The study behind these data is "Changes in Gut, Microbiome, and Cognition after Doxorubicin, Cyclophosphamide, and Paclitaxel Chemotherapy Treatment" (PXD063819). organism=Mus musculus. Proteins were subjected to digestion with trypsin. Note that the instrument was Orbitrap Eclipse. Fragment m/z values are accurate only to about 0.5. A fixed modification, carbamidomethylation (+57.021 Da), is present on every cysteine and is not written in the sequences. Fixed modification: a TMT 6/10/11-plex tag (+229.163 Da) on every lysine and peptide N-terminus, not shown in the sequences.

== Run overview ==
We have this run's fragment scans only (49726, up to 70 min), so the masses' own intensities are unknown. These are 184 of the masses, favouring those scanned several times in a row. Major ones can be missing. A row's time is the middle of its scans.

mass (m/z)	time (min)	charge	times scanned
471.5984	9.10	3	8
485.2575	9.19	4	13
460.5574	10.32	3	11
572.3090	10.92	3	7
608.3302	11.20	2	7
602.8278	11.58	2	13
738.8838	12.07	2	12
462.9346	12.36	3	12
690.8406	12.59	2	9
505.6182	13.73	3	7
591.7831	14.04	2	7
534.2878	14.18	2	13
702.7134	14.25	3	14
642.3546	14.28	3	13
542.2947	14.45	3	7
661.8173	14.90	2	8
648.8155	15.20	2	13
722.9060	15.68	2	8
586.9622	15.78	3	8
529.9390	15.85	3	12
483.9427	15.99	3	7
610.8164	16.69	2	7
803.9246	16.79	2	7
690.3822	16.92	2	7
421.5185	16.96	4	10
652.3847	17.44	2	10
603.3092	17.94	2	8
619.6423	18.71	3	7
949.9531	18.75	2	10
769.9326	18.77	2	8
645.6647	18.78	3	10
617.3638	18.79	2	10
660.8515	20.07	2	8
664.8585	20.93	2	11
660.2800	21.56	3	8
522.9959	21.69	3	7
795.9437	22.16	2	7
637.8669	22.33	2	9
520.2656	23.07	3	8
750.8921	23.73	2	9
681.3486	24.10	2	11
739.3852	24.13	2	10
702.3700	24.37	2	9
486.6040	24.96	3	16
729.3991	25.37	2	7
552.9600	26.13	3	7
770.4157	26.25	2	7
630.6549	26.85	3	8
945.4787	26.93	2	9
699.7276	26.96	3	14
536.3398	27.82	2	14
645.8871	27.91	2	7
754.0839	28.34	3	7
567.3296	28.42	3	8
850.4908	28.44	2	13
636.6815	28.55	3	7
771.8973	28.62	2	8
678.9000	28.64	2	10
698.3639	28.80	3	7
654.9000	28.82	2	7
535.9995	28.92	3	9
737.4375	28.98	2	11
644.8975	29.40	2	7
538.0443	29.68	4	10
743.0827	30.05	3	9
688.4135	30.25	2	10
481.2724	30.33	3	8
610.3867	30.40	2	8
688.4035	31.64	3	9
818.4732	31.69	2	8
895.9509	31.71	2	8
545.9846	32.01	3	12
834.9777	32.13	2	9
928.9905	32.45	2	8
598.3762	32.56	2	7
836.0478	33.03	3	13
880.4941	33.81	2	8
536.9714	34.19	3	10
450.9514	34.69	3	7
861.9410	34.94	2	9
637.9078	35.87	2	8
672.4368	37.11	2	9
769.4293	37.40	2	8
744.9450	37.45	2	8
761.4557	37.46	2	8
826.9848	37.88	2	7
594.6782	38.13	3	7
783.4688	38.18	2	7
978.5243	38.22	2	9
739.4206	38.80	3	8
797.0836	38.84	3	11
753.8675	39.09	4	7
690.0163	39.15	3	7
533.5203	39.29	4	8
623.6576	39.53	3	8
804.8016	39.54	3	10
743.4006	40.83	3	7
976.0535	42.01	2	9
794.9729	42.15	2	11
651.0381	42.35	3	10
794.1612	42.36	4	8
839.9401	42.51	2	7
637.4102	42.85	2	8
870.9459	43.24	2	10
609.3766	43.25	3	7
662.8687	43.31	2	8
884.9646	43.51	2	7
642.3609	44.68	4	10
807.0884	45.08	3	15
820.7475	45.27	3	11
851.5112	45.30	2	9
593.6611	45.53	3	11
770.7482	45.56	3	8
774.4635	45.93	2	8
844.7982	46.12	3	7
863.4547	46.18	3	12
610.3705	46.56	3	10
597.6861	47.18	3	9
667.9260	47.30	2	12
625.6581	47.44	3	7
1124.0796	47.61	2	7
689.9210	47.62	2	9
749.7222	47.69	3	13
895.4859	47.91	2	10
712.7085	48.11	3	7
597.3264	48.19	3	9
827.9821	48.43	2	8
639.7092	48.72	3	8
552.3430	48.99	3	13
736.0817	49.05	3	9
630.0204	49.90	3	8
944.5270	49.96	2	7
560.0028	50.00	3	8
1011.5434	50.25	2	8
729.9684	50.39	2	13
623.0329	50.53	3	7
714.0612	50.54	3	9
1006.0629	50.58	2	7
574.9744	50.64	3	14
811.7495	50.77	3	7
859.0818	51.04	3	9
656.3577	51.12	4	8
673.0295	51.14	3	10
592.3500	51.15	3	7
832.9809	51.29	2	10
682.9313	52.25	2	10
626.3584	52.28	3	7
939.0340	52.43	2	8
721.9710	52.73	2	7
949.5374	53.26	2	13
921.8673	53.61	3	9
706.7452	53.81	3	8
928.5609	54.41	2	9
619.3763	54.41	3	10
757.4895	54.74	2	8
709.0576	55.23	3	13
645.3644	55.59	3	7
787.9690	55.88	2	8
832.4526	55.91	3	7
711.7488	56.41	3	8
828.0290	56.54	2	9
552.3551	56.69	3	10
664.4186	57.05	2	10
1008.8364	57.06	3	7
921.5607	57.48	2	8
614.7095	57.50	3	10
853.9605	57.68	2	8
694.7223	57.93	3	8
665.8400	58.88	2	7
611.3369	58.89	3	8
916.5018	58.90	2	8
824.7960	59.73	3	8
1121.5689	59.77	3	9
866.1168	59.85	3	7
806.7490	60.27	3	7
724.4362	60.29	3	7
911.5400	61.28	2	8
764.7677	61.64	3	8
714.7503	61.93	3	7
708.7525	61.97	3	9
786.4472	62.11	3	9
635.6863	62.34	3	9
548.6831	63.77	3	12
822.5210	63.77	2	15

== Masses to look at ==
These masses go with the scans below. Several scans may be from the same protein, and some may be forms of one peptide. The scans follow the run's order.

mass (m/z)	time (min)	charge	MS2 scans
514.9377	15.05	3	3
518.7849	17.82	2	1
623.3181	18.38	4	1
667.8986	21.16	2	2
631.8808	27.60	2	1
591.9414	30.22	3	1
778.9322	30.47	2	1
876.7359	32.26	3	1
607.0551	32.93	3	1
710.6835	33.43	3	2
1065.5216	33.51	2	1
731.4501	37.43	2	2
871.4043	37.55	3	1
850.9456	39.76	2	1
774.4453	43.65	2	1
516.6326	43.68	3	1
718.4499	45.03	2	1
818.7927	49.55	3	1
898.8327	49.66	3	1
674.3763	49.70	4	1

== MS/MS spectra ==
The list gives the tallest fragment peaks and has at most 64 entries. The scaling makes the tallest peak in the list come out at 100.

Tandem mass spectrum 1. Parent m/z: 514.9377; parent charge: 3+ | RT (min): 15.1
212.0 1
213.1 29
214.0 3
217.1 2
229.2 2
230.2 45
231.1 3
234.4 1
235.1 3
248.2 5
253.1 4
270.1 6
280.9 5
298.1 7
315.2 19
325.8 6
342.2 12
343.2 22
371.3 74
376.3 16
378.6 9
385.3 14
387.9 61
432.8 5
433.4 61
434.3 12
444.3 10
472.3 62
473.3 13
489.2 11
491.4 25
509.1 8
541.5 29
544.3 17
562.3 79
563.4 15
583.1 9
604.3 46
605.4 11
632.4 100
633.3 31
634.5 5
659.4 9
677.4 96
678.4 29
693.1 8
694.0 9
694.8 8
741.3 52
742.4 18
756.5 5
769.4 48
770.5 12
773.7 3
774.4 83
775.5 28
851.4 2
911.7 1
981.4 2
Fragment annotation: 376.3 y1 | 433.4 y2 | 562.3 y3 | 677.4 y4 | 774.4 y5 | 387.9 y5 2+ | 343.2 b1 | 472.3 b2 | 632.4 b3 | 769.4 b4 | 385.3 b4 2+ | 981.4 b6 | 491.4 b6 2+ | 544.3 y3-H2O | 659.4 y4-H2O | 756.5 y5-H2O | 315.2 a1 | 444.3 a2 | 604.3 a3 | 509.1 prec-H2O 3+ | 434.3 y2 iso1 | 473.3 b2 iso1 | 563.4 y3 iso1 | 633.3 b3 iso1 | 678.4 y4 iso1 | 770.5 b4 iso1 | 775.5 y5 iso1
Top candidate: IECHPDEGK
Certainty: very high, 99%
Not ruled out: -

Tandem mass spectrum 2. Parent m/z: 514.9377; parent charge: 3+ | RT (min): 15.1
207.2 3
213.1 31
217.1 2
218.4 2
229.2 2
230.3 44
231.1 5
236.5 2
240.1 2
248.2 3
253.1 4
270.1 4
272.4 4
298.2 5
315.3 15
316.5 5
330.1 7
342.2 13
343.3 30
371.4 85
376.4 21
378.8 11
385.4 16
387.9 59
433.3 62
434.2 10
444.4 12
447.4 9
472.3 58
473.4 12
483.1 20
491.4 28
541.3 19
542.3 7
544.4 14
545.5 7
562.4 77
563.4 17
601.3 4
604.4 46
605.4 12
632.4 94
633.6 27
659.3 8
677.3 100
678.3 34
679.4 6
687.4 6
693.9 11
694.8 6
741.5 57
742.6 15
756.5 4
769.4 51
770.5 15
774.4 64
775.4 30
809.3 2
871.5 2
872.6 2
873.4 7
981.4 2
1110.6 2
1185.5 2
The same precursor as scan 1 and at about the same time. The peaks in common include scan 1's b4 2+, b6, b6 2+, y2, y3, y4, y5 and y5 2+.
Fragment annotation: 433.3 y2 | 217.1 y2 2+ | 562.4 y3 | 677.3 y4 | 774.4 y5 | 387.9 y5 2+ | 343.3 b1 | 472.3 b2 | 632.4 b3 | 769.4 b4 | 385.4 b4 2+ | 981.4 b6 | 491.4 b6 2+ | 1110.6 b7 | 544.4 y3-H2O | 756.5 y5-H2O | 378.8 y5-H2O 2+ | 447.4 y6-H2O 2+ | 315.3 a1 | 444.4 a2 | 604.4 a3 | 376.4 y1 or b4-H2O 2+ | 434.2 y2 iso1 | 473.4 b2 iso1 | 563.4 y3 iso1 | 678.3 y4 iso1 | 770.5 b4 iso1 | 775.4 y5 iso1
Top candidate: IECHPDEGK
Certainty: very high, 99%
Not ruled out: -

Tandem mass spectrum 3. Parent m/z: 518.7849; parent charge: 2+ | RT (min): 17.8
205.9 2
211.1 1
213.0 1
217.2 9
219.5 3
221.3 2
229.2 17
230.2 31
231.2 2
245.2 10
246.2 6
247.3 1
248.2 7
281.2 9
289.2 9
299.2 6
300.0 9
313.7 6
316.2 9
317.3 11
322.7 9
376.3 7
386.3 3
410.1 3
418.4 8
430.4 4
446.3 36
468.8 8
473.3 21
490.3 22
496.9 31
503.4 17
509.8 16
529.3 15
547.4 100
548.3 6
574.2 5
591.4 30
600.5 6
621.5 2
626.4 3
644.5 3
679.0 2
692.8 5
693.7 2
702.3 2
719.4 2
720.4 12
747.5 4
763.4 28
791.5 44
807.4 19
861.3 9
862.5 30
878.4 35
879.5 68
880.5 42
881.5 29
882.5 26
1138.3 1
Fragment annotation: 490.3 y4 | 591.4 y5 | 720.4 y6 | 317.3 b1 | 446.3 b2 | 547.4 b3 | 644.5 b4 | 791.5 b5 | 862.5 b6 | 229.2 y2-NH3 | 376.3 y3-NH3 | 473.3 y4-NH3 | 702.3 y6-H2O | 529.3 b3-H2O | 626.4 b4-H2O | 289.2 a1 | 418.4 a2 | 763.4 a5 | 509.8 prec-H2O 2+ | 548.3 b3 iso1
Top candidate: SETPFAR
Certainty: very high, 99%
Not ruled out: -

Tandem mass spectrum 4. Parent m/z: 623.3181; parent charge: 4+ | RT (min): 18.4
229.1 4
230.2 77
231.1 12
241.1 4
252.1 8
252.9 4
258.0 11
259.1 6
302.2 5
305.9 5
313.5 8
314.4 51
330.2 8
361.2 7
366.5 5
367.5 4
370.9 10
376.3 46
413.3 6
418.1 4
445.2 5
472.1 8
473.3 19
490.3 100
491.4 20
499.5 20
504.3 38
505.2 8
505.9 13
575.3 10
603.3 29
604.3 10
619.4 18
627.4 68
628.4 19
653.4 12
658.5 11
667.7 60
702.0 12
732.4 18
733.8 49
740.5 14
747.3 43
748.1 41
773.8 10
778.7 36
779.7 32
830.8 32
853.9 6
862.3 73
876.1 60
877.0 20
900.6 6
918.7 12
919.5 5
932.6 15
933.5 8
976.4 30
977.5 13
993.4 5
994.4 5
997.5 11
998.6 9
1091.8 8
Fragment annotation: 376.3 y1 | 490.3 y2 | 627.4 y3 | 314.4 y3 2+ | 740.5 y4 | 370.9 y4 2+ | 900.6 y5 | 997.5 y6 | 499.5 y6 2+ | 505.9 y8 3+ | 504.3 b3 | 603.3 b4 | 732.4 b5 | 976.4 b7 | 747.3 b9 2+ | 876.1 b11 2+ | 932.6 b12 2+ | 473.3 y2-NH3 | 658.5 b8-H2O 2+ | 575.3 a4 | 667.7 b8 2+ or b13 3+ | 491.4 y2 iso1 | 505.2 b3 iso1 | 604.3 b4 iso1 | 628.4 y3 iso1 | 977.5 b7 iso1
Top candidate: GGCVEEDKCPCIHNK
Certainty: very high, 99%
Not ruled out: -

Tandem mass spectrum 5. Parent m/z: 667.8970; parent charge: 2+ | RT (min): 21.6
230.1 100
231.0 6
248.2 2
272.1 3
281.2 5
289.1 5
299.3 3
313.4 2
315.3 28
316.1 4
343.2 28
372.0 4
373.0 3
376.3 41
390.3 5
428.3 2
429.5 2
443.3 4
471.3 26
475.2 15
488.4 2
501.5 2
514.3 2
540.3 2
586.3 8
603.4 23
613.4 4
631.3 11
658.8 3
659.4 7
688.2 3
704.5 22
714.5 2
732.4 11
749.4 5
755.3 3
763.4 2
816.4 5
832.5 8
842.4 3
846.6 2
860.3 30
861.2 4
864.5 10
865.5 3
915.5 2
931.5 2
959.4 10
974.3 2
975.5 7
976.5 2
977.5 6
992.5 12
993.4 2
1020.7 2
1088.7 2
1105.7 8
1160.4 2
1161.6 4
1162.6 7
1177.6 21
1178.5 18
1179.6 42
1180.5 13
Fragment annotation: 376.3 y1 | 475.2 y2 | 704.5 y4 | 864.5 y5 | 992.5 y6 | 343.2 b1 | 471.3 b2 | 631.3 b3 | 732.4 b4 | 860.3 b5 | 959.4 b6 | 586.3 y3-NH3 | 975.5 y6-NH3 | 613.4 b3-H2O | 842.4 b5-H2O | 315.3 a1 | 443.3 a2 | 832.5 a5 | 931.5 a6 | 603.4 y3 or a3 | 861.2 b5 iso1 | 865.5 y5 iso1 | 976.5 y6-NH3 iso1 | 993.4 y6 iso1
Top candidate: LQCTQVK
Certainty: very high, 99%
Not ruled out: -

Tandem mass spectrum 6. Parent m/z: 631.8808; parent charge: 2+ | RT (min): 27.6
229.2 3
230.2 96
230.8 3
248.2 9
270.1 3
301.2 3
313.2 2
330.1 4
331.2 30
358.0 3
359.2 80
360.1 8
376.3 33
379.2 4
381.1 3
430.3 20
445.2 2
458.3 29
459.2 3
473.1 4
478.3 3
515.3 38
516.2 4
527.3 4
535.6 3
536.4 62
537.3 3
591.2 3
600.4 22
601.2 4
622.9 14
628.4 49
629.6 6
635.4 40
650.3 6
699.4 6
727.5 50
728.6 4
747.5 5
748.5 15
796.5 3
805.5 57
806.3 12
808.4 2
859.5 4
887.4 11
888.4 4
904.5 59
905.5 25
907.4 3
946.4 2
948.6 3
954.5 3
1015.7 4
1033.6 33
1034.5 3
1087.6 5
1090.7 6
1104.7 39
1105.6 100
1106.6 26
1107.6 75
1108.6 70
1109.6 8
Fragment annotation: 376.3 y1 | 536.4 y2 | 635.4 y3 | 748.5 y4 | 805.5 y5 | 904.5 y6 | 359.2 b1 | 458.3 b2 | 515.3 b3 | 628.4 b4 | 727.5 b5 | 887.4 b6 | 331.2 a1 | 430.3 a2 | 600.4 a4 | 859.5 a6 | 622.9 prec-H2O 2+ | 360.1 b1 iso1 | 459.2 b2 iso1 | 516.2 b3 iso1 | 537.3 y2 iso1 | 629.6 b4 iso1 | 728.6 b5 iso1 | 806.3 y5 iso1 | 888.4 b6 iso1 | 905.5 y6 iso1
Top candidate: EVGLVCK
Certainty: very high, 99%
Not ruled out: -

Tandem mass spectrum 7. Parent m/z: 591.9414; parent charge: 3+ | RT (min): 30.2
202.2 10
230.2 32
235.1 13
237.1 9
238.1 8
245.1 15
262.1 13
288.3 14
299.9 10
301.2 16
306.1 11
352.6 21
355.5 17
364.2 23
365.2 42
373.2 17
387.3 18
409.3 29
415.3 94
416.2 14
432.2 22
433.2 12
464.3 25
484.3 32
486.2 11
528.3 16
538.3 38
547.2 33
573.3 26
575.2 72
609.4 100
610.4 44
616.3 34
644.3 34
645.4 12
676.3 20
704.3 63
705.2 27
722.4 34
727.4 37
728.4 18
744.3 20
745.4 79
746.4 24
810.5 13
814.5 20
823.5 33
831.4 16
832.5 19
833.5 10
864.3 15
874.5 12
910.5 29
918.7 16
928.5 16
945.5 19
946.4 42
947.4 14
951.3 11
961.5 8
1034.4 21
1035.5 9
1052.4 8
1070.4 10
Fragment annotation: 262.1 y2 | 409.3 y3 | 538.3 y4 | 609.4 y5 | 722.4 y6 | 823.5 y7 | 910.5 y8 | 1070.4 y9 | 744.3 y13 2+ | 415.3 b3 | 575.2 b4 | 704.3 b5 | 864.3 b6 | 951.3 b7 | 1052.4 b8 | 245.1 y2-NH3 | 1034.4 b8-H2O | 387.3 a3 | 676.3 a5 | 416.2 b3 iso1 | 610.4 y5 iso1 | 705.2 b5 iso1 | 1035.5 b8-H2O iso1
Top candidate: GGACECSTLAEFSR
Certainty: very high, 99%
Not ruled out: -

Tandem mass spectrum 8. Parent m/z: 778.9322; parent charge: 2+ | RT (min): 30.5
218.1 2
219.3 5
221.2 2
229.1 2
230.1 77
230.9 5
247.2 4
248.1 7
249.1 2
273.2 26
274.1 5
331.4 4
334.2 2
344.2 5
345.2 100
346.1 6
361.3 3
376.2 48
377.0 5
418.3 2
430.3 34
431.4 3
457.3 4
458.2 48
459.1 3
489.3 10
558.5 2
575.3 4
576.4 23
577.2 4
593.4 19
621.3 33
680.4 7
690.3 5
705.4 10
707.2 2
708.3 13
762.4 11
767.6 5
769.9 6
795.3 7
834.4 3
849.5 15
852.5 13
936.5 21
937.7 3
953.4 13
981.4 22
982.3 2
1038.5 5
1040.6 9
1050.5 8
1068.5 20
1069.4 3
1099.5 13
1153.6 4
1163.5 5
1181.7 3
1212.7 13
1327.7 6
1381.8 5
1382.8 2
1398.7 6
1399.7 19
Fragment annotation: 376.2 y1 | 489.3 y2 | 576.4 y3 | 705.4 y4 | 762.4 y5 | 849.5 y6 | 936.5 y7 | 1099.5 y8 | 1212.7 y9 | 345.2 b1 | 458.2 b2 | 621.3 b3 | 708.3 b4 | 795.3 b5 | 852.5 b6 | 981.4 b7 | 1068.5 b8 | 1181.7 b9 | 690.3 b4-H2O | 834.4 b6-H2O | 1050.5 b8-H2O | 1163.5 b9-H2O | 430.3 a2 | 593.4 a3 | 680.4 a4 | 953.4 a7 | 1040.6 a8 | 1153.6 a9 | 769.9 prec-H2O 2+ | 377.0 y1 iso1 | 459.1 b2 iso1 | 577.2 y3 iso1 | 937.7 y7 iso1 | 982.3 b7 iso1 | 1069.4 b8 iso1
Top candidate: DLYSSGESIK
Certainty: very high, 99%
Not ruled out: -

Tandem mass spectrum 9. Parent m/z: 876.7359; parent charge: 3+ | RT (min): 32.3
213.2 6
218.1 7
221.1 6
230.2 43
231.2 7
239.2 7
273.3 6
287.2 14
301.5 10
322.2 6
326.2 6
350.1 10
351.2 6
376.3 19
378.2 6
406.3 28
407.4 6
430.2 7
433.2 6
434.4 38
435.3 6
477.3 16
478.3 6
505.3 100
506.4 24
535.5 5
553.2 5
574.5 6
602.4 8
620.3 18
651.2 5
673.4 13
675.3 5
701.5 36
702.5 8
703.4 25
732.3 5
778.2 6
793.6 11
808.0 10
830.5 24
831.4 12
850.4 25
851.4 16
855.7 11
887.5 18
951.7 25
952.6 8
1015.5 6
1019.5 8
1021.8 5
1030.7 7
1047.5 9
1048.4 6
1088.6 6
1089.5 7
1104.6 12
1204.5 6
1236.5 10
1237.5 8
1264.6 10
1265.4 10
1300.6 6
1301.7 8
Fragment annotation: 376.3 y1 | 620.3 y3 | 1015.5 y6 | 287.2 b1 | 434.4 b2 | 701.5 b5 | 830.5 b6 | 887.5 b7 | 1047.5 b8 | 1104.6 b9 | 1264.6 b10 | 406.3 a2 | 477.3 a3 | 505.3 y2 or b3 | 435.3 b2 iso1 | 702.5 b5 iso1 | 831.4 b6 iso1 | 1048.4 b8 iso1 | 1265.4 b10 iso1
Top candidate: GFAPVEGCGCPDHTFM[Oxidation]DEK
Certainty: very high, 99%
Not ruled out: -

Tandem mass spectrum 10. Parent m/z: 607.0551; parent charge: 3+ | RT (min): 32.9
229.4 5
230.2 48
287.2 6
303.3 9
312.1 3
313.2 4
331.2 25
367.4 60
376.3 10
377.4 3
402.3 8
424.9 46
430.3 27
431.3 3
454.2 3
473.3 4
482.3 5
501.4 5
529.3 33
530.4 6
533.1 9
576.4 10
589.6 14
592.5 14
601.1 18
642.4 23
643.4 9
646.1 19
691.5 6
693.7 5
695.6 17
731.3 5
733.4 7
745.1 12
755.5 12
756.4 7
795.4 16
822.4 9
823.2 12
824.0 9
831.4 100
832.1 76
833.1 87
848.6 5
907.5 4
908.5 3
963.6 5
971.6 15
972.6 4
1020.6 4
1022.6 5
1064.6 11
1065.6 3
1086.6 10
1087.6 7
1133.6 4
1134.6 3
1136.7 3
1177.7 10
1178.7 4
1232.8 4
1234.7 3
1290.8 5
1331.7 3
Fragment annotation: 376.3 y1 | 733.4 y2 | 367.4 y2 2+ | 848.6 y3 | 424.9 y3 2+ | 963.6 y4 | 482.3 y4 2+ | 1064.6 y5 | 533.1 y5 2+ | 1177.7 y6 | 589.6 y6 2+ | 1290.8 y7 | 646.1 y7 2+ | 695.6 y8 2+ | 745.1 y9 2+ | 331.2 b1 | 430.3 b2 | 529.3 b3 | 642.4 b4 | 755.5 b5 | 971.6 b7 | 1086.6 b8 | 303.3 a1 | 402.3 a2 | 501.4 a3 | 601.1 prec-H2O 3+ | 377.4 y1 iso1 | 431.3 b2 iso1 | 530.4 b3 iso1 | 643.4 b4 iso1 | 756.4 b5 iso1 | 972.6 b7 iso1 | 1065.6 y5 iso1 | 1087.6 b8 iso1 | 1178.7 y6 iso1
Top candidate: TVVLLTDDKK
Certainty: very high, 99%
Not ruled out: -

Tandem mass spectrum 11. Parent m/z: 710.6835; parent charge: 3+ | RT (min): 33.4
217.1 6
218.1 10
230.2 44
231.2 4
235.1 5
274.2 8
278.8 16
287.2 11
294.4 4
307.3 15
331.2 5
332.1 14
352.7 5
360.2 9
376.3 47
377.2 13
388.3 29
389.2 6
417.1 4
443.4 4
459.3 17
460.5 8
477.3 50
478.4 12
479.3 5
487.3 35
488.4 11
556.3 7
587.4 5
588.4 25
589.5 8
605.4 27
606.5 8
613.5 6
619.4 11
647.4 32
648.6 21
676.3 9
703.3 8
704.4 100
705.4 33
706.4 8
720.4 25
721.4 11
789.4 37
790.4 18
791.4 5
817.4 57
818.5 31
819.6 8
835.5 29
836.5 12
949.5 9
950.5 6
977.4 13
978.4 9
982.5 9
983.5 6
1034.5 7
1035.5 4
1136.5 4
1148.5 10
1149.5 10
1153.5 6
Fragment annotation: 376.3 y1 | 477.3 y2 | 605.4 y3 | 720.4 y4 | 835.5 y5 | 982.5 y6 | 1153.5 y8 | 287.2 b1 | 388.3 b2 | 487.3 b3 | 647.4 b4 | 704.4 b5 | 817.4 b6 | 977.4 b7 | 1034.5 b8 | 1148.5 b9 | 587.4 y3-H2O | 588.4 y3-NH3 | 703.3 y4-NH3 | 1136.5 y8-NH3 | 360.2 a2 | 619.4 a4 | 789.4 a6 | 459.3 a3 or y2-H2O | 377.2 y1 iso1 | 389.2 b2 iso1 | 478.4 y2 iso1 | 488.4 b3 iso1 | 589.5 y3-NH3 iso1 | 606.5 y3 iso1 | 705.4 b5 iso1 | 721.4 y4 iso1 | 818.5 b6 iso1 | 836.5 y5 iso1 | 978.4 b7 iso1 | 983.5 y6 iso1 | 1035.5 b8 iso1 | 1149.5 b9 iso1
Top candidate: GTVCGLCGNFDDQTK
Certainty: very high, 99%
Not ruled out: -

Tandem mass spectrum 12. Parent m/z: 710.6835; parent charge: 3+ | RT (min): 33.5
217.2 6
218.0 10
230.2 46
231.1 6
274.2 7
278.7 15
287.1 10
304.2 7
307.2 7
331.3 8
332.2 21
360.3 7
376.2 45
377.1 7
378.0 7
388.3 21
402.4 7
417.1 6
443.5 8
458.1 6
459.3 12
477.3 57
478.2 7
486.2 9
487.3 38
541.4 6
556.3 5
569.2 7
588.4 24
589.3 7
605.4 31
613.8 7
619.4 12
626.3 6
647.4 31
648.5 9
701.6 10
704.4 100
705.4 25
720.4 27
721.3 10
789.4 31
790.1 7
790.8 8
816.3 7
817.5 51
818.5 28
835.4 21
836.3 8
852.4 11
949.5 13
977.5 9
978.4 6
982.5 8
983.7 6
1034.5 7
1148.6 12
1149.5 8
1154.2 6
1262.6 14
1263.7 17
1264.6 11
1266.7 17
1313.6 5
The same precursor as scan 11 and at about the same time. Recurring here: scan 11's b8, b9, y1, y2, y3, y4, y5 and y6.
Fragment annotation: 376.2 y1 | 477.3 y2 | 605.4 y3 | 720.4 y4 | 835.4 y5 | 982.5 y6 | 1313.6 y9 | 287.1 b1 | 388.3 b2 | 487.3 b3 | 647.4 b4 | 704.4 b5 | 817.5 b6 | 977.5 b7 | 1034.5 b8 | 1148.6 b9 | 588.4 y3-NH3 | 360.3 a2 | 619.4 a4 | 789.4 a6 | 459.3 a3 or y2-H2O | 377.1 y1 iso1 | 478.2 y2 iso1 | 589.3 y3-NH3 iso1 | 705.4 b5 iso1 | 721.3 y4 iso1 | 818.5 b6 iso1 | 836.3 y5 iso1 | 978.4 b7 iso1 | 1149.5 b9 iso1
Top candidate: GTVCGLCGNFDDQTK
Certainty: very high, 99%
Not ruled out: -

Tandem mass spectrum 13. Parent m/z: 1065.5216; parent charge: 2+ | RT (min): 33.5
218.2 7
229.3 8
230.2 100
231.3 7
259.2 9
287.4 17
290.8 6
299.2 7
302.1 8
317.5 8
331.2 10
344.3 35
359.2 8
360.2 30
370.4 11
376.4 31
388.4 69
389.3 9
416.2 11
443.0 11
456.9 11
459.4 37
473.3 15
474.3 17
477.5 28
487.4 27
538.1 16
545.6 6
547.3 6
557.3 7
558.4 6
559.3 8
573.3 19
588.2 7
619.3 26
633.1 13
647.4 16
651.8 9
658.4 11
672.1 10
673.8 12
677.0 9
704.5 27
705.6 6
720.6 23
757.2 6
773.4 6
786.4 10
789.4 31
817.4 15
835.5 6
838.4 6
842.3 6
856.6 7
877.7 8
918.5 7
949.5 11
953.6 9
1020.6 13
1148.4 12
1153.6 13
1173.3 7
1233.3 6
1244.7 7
The same neutral mass as scan 11, at another charge and at about the same time. The peaks in common include that scan's b5, b6, b9, y1, y2, y4, y5 and y8.
Fragment annotation: 376.4 y1 | 477.5 y2 | 720.6 y4 | 835.5 y5 | 1153.6 y8 | 287.4 b1 | 388.4 b2 | 487.4 b3 | 647.4 b4 | 704.5 b5 | 817.4 b6 | 1148.4 b9 | 370.4 b2-H2O | 259.2 a1 | 360.2 a2 | 459.4 a3 | 789.4 a6 | 389.3 b2 iso1 | 705.6 b5 iso1
Top candidate: GTVCGLCGNFDDQTK
Certainty: very high, 99%
Not ruled out: -

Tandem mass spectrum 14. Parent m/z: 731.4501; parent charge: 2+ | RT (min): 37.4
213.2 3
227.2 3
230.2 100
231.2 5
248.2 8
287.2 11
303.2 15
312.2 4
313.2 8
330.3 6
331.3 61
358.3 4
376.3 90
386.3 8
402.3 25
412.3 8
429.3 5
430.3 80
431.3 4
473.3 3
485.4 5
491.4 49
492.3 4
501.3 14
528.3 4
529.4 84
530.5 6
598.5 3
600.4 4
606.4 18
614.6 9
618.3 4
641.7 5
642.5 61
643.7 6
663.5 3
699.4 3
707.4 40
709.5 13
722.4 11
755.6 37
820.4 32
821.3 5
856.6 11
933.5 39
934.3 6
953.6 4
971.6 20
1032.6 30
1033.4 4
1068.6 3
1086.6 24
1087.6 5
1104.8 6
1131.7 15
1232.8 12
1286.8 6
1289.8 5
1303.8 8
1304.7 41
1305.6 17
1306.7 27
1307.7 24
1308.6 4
Relative to scan 10, the neutral mass is about 357.26 Da lighter. Recurring here: scan 10's b1, b2, b3, b4, b5, b7, b8 and y1. Shifted by that mass: that scan's y3 to 491.4 (y2 here), y4 to 606.4 (y3 here), y5 to 707.4 (y4 here), y6 to 820.4 (y5 here), y7 to 933.5 (y6 here).
Fragment annotation: 376.3 y1 | 491.4 y2 | 606.4 y3 | 707.4 y4 | 820.4 y5 | 933.5 y6 | 1032.6 y7 | 1131.7 y8 | 331.3 b1 | 430.3 b2 | 529.4 b3 | 642.5 b4 | 755.6 b5 | 856.6 b6 | 971.6 b7 | 1086.6 b8 | 358.3 y1-H2O | 473.3 y2-H2O | 412.3 b2-H2O | 953.6 b7-H2O | 1068.6 b8-H2O | 303.2 a1 | 402.3 a2 | 501.3 a3 | 614.6 a4 | 722.4 prec-H2O 2+ | 431.3 b2 iso1 | 492.3 y2 iso1 | 530.5 b3 iso1 | 643.7 b4 iso1 | 821.3 y5 iso1 | 1087.6 b8 iso1
Top candidate: TVVLLTDDK
Certainty: very high, 99%
Not ruled out: -

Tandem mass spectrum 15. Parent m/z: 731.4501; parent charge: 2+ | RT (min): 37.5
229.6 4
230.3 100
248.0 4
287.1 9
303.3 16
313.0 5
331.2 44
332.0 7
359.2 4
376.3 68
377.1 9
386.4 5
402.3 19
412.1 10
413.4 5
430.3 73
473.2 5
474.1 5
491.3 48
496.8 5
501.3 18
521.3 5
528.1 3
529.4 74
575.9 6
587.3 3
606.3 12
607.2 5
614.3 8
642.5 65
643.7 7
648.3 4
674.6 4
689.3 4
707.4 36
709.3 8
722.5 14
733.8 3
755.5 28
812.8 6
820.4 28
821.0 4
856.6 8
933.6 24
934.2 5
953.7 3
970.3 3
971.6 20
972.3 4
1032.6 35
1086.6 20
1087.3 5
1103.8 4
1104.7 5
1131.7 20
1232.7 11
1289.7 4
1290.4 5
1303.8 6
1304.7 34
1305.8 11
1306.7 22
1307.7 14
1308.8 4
The same precursor as scan 14 and at about the same time. Recurring here: that scan's y1, y2, y3, y4, y5, y6, y7 and y8.
Fragment annotation: 376.3 y1 | 491.3 y2 | 606.3 y3 | 707.4 y4 | 820.4 y5 | 933.6 y6 | 1032.6 y7 | 1131.7 y8 | 331.2 b1 | 430.3 b2 | 529.4 b3 | 642.5 b4 | 755.5 b5 | 856.6 b6 | 971.6 b7 | 1086.6 b8 | 359.2 y1-NH3 | 473.2 y2-H2O | 689.3 y4-H2O | 953.7 b7-H2O | 303.3 a1 | 402.3 a2 | 501.3 a3 | 722.5 prec-H2O 2+ | 377.1 y1 iso1 | 607.2 y3 iso1 | 643.7 b4 iso1
Top candidate: TVVLLTDDK
Certainty: very high, 99%
Not ruled out: -

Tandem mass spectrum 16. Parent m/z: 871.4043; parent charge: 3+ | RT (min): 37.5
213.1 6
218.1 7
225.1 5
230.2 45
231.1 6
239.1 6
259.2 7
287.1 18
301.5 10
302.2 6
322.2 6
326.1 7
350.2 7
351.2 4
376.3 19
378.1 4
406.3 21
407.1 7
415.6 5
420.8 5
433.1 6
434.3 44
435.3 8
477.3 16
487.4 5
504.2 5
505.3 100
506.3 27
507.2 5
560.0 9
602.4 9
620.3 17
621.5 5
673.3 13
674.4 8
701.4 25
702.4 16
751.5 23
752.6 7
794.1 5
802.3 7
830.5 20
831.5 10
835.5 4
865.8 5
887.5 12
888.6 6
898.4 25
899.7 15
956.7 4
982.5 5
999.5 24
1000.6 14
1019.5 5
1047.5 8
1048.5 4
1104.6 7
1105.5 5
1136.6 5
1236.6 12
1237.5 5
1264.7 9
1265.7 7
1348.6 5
Against scan 9, the neutral mass is about 15.99 Da lighter. The peaks in common include scan 9's b5, b6, b7, b8, b9, b10, y1 and y3. Shifted by that mass: that scan's y6 to 999.5.
Fragment annotation: 376.3 y1 | 620.3 y3 | 751.5 y4 | 898.4 y5 | 999.5 y6 | 1136.6 y7 | 1348.6 y9 | 956.7 y14 2+ | 287.1 b1 | 434.3 b2 | 602.4 b4 | 701.4 b5 | 830.5 b6 | 887.5 b7 | 1047.5 b8 | 1104.6 b9 | 1264.7 b10 | 982.5 y6-NH3 | 259.2 a1 | 406.3 a2 | 477.3 a3 | 1019.5 a8 | 1236.6 a10 | 505.3 y2 or b3 | 435.3 b2 iso1 | 621.5 y3 iso1 | 752.6 y4 iso1 | 831.5 b6 iso1 | 888.6 b7 iso1 | 1000.6 y6 iso1 | 1048.5 b8 iso1 | 1105.5 b9 iso1 | 1265.7 b10 iso1
Top candidate: GFAPVEGCGCPDHTFMDEK
Certainty: very high, 99%
Not ruled out: -

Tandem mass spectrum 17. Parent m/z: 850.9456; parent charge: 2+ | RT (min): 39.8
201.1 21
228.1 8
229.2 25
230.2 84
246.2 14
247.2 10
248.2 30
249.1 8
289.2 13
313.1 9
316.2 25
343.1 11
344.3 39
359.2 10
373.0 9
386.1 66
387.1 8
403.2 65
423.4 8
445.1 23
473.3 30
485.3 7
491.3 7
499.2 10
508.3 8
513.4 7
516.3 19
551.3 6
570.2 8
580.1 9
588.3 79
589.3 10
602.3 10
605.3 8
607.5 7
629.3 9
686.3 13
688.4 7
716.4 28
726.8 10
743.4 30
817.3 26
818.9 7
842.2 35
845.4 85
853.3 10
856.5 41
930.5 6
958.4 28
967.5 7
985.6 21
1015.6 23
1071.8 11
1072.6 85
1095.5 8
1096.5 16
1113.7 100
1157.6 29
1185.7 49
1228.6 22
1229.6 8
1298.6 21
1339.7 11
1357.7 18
Fragment annotation: 403.2 y3 | 516.3 y4 | 629.3 y5 | 686.3 y6 | 743.4 y7 | 856.5 y8 | 985.6 y9 | 1113.7 y10 | 1228.6 y11 | 1357.7 y12 | 344.3 b1 | 473.3 b2 | 588.3 b3 | 716.4 b4 | 845.4 b5 | 958.4 b6 | 1015.6 b7 | 1072.6 b8 | 1185.7 b9 | 1298.6 b10 | 289.2 y2-NH3 | 967.5 y9-H2O | 1095.5 y10-H2O | 1096.5 y10-NH3 | 1339.7 y12-H2O | 570.2 b3-H2O | 316.2 a1 | 445.1 a2 | 688.4 a4 | 817.3 a5 | 930.5 a6 | 1157.6 a9 | 842.2 prec-H2O 2+ | 589.3 b3 iso1 | 1229.6 y11 iso1
Top candidate: NEDQEIGGIIPMR
Certainty: very high, 99%
Not ruled out: -

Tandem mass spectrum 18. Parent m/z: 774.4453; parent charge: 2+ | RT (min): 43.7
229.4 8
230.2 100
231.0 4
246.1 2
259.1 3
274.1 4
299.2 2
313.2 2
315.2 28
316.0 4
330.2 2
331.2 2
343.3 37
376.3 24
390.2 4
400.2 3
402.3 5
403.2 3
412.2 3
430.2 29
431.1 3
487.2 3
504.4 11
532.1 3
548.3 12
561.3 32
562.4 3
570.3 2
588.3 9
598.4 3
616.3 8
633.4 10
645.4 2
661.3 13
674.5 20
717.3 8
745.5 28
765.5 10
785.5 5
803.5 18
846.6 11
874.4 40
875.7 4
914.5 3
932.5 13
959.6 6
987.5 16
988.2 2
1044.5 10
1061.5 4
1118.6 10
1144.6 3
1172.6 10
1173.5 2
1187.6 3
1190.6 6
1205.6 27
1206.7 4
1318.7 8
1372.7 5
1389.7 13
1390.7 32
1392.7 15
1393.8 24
Fragment annotation: 376.3 y1 | 504.4 y2 | 561.3 y3 | 674.5 y4 | 803.5 y5 | 932.5 y6 | 1118.6 y7 | 1205.6 y8 | 343.3 b1 | 430.2 b2 | 616.3 b3 | 745.5 b4 | 874.4 b5 | 987.5 b6 | 1044.5 b7 | 1172.6 b8 | 487.2 y2-NH3 | 785.5 y5-H2O | 914.5 y6-H2O | 1187.6 y8-H2O | 412.2 b2-H2O | 598.4 b3-H2O | 315.2 a1 | 588.3 a3 | 959.6 a6 | 1144.6 a8 | 765.5 prec-H2O 2+ | 431.1 b2 iso1 | 562.4 y3 iso1 | 1173.5 b8 iso1 | 1206.7 y8 iso1
Top candidate: LSWEELGQK
Certainty: very high, 99%
Not ruled out: -

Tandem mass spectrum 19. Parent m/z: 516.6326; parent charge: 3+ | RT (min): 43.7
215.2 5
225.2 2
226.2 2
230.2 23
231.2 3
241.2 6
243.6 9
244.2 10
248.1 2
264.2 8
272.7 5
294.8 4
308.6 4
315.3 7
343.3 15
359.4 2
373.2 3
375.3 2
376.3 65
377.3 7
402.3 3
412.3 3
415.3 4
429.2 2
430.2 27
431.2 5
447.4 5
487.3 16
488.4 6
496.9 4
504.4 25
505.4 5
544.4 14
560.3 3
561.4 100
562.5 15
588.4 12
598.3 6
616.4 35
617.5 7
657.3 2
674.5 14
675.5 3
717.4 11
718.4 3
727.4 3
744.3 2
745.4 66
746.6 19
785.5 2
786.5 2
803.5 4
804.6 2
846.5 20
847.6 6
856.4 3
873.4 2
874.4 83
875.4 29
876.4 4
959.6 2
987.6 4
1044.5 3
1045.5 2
Same neutral mass as scan 18, in a different charge state and at about the same time. Shared peaks include scan 18's b5, b6, b7, y1, y2, y3, y4 and y5.
Fragment annotation: 376.3 y1 | 504.4 y2 | 561.4 y3 | 674.5 y4 | 803.5 y5 | 343.3 b1 | 430.2 b2 | 616.4 b3 | 745.4 b4 | 373.2 b4 2+ | 874.4 b5 | 987.6 b6 | 1044.5 b7 | 359.4 y1-NH3 | 487.3 y2-NH3 | 544.4 y3-NH3 | 785.5 y5-H2O | 412.3 b2-H2O | 598.3 b3-H2O | 727.4 b4-H2O | 856.4 b5-H2O | 315.3 a1 | 588.4 a3 | 717.4 a4 | 846.5 a5 | 377.3 y1 iso1 | 431.2 b2 iso1 | 488.4 y2-NH3 iso1 | 505.4 y2 iso1 | 562.5 y3 iso1 | 617.5 b3 iso1 | 675.5 y4 iso1 | 746.6 b4 iso1 | 804.6 y5 iso1 | 875.4 b5 iso1 | 1045.5 b7 iso1
Top candidate: LSWEELGQK
Certainty: very high, 99%
Not ruled out: -

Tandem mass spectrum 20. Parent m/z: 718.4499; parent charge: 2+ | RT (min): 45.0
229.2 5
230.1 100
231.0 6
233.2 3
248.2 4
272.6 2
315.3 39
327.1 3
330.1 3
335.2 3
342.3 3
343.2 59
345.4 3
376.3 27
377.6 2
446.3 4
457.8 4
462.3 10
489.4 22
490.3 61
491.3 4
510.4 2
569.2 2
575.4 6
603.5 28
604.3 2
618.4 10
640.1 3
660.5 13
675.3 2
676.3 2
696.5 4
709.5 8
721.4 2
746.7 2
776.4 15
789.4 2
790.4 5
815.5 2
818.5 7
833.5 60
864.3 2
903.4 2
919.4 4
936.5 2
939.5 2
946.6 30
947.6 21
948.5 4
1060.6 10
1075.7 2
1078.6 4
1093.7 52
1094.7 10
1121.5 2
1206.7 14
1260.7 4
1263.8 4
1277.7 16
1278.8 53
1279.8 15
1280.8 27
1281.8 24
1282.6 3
Fragment annotation: 376.3 y1 | 489.4 y2 | 618.4 y3 | 776.4 y5 | 833.5 y6 | 946.6 y7 | 1093.7 y8 | 343.2 b1 | 490.3 b2 | 603.5 b3 | 660.5 b4 | 818.5 b6 | 947.6 b7 | 1060.6 b8 | 815.5 y6-H2O | 1075.7 y8-H2O | 315.3 a1 | 462.3 a2 | 575.4 a3 | 709.5 prec-H2O 2+ | 491.3 b2 iso1 | 604.3 b3 iso1 | 948.5 b7 iso1 | 1094.7 y8 iso1
Top candidate: IFIGGTELK
Certainty: very high, 99%
Not ruled out: -

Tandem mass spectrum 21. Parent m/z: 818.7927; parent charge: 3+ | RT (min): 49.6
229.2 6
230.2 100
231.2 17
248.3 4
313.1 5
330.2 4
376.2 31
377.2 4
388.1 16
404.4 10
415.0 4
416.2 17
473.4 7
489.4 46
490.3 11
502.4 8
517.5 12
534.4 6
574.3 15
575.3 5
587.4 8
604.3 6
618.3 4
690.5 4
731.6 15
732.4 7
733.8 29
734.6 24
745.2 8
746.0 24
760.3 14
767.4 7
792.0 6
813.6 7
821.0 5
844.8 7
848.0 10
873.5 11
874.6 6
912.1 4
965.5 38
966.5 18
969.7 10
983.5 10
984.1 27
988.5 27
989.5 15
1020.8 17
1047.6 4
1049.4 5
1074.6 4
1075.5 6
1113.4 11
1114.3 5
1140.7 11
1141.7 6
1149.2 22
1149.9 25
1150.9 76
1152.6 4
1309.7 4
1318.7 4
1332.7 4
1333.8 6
Fragment annotation: 376.2 y1 | 489.4 y2 | 604.3 y3 | 767.4 y4 | 965.5 y6 | 690.5 y8 2+ | 733.8 y9 2+ | 848.0 y11 2+ | 969.7 y13 2+ | 416.2 b1 | 574.3 b3 | 760.3 b4 | 873.5 b5 | 988.5 b6 | 1075.5 b7 | 983.5 b13 2+ | 587.4 y3-NH3 | 377.2 y1 iso1 | 490.3 y2 iso1 | 575.3 b3 iso1 | 874.6 b5 iso1 | 966.5 y6 iso1 | 989.5 b6 iso1
Top candidate: WTGWLDSGKPTYDIK
Certainty: very high, 99%
Not ruled out: -

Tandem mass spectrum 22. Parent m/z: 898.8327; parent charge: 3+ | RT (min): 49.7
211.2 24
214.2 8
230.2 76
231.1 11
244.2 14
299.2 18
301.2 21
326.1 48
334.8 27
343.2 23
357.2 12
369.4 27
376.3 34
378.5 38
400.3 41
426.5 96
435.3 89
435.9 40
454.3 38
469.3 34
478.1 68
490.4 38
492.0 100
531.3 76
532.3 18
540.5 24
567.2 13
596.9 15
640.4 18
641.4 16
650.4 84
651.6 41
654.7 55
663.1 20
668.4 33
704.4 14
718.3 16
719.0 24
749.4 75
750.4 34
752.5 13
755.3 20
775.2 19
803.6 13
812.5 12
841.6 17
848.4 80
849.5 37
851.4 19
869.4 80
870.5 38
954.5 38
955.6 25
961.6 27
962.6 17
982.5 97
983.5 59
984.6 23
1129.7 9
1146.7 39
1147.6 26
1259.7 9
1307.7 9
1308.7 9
Fragment annotation: 376.3 y1 | 490.4 y2 | 650.4 y3 | 749.4 y4 | 848.4 y5 | 961.6 y6 | 1146.7 y8 | 1259.7 y9 | 301.2 b1 | 400.3 b2 | 531.3 b3 | 668.4 b4 | 334.8 b4 2+ | 755.3 b5 | 378.5 b5 2+ | 869.4 b6 | 435.3 b6 2+ | 982.5 b7 | 492.0 b7 2+ | 540.5 b8 2+ | 596.9 b9 2+ | 1307.7 b10 | 654.7 b10 2+ | 718.3 b11 2+ | 775.2 b12 2+ | 803.6 b13 2+ | 1129.7 y8-NH3 | 851.4 b6-H2O | 640.4 a4 | 532.3 b3 iso1 | 651.6 y3 iso1 | 750.4 y4 iso1 | 849.5 y5 iso1 | 870.5 b6 iso1 | 962.6 y6 iso1 | 983.5 b7 iso1 | 1147.6 y8 iso1
Top candidate: AVMHSNIPLDQLGQIVVCNK
Certainty: very high, 99%
Not ruled out: -

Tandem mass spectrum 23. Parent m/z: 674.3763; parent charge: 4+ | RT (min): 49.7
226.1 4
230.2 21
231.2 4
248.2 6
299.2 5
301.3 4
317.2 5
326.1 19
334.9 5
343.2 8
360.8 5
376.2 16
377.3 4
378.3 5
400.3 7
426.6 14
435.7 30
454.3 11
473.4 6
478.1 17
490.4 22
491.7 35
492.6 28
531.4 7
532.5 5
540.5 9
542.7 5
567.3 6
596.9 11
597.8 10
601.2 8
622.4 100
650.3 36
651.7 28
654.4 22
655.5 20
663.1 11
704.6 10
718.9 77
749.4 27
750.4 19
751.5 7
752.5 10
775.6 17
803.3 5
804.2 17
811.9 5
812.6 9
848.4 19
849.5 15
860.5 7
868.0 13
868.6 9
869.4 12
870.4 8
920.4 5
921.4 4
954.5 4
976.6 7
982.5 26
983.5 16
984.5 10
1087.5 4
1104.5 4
Same neutral mass as scan 22, at another charge and at about the same time. Recurring here: that scan's b8 2+, b9 2+, b10 2+, y1, y2, y3, y4 and y5.
Fragment annotation: 376.2 y1 | 490.4 y2 | 650.3 y3 | 749.4 y4 | 848.4 y5 | 301.3 b1 | 400.3 b2 | 531.4 b3 | 334.9 b4 2+ | 378.3 b5 2+ | 869.4 b6 | 435.7 b6 2+ | 982.5 b7 | 491.7 b7 2+ | 540.5 b8 2+ | 596.9 b9 2+ | 654.4 b10 2+ | 868.0 b14 2+ | 954.5 a7 | 377.3 y1 iso1 | 870.4 b6 iso1 | 983.5 b7 iso1
Top candidate: AVMHSNIPLDQLGQIVVCNK
Certainty: very high, 99%
Not ruled out: -

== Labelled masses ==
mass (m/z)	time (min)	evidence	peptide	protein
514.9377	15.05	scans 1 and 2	IECHPDEGK	Muc2
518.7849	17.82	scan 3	SETPFAR	Muc2
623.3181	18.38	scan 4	GGCVEEDKCPCIHNK	Muc2
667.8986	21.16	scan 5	LQCTQVK	Muc2
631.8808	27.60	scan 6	EVGLVCK	Muc2
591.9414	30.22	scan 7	GGACECSTLAEFSR	Muc2
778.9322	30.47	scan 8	DLYSSGESIK	Muc2
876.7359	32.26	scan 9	GFAPVEGCGCPDHTFM[Oxidation]DEK	Muc2
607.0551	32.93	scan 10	TVVLLTDDKK	Muc2
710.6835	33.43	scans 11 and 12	GTVCGLCGNFDDQTK	Muc2
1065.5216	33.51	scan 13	GTVCGLCGNFDDQTK	Muc2
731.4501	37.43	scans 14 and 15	TVVLLTDDK	Muc2
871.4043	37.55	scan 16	GFAPVEGCGCPDHTFMDEK	Muc2
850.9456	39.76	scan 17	NEDQEIGGIIPMR	Muc2
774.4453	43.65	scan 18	LSWEELGQK	Muc2
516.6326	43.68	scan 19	LSWEELGQK	Muc2
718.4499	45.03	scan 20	IFIGGTELK	Muc2
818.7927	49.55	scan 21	WTGWLDSGKPTYDIK	Muc2
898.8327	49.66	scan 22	AVMHSNIPLDQLGQIVVCNK	Muc2
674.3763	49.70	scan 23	AVMHSNIPLDQLGQIVVCNK	Muc2

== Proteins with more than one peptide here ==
- Scans 1, 2, 3, 4, 5, 6, 7, 8, 9, 10, 11, 12, 13, 14, 15, 16, 17, 18, 19, 20, 21, 22 and 23: 16 peptides of Mucin-2 (Muc2, Q80Z19). These scans cover residues 258-271, 444-453, 592-598, 689-707, 745-751, 810-834, 920-928, 984-998, 1217-1225, 1340-1348, 2877-2891 and 2915-2954 of its 4576 residues.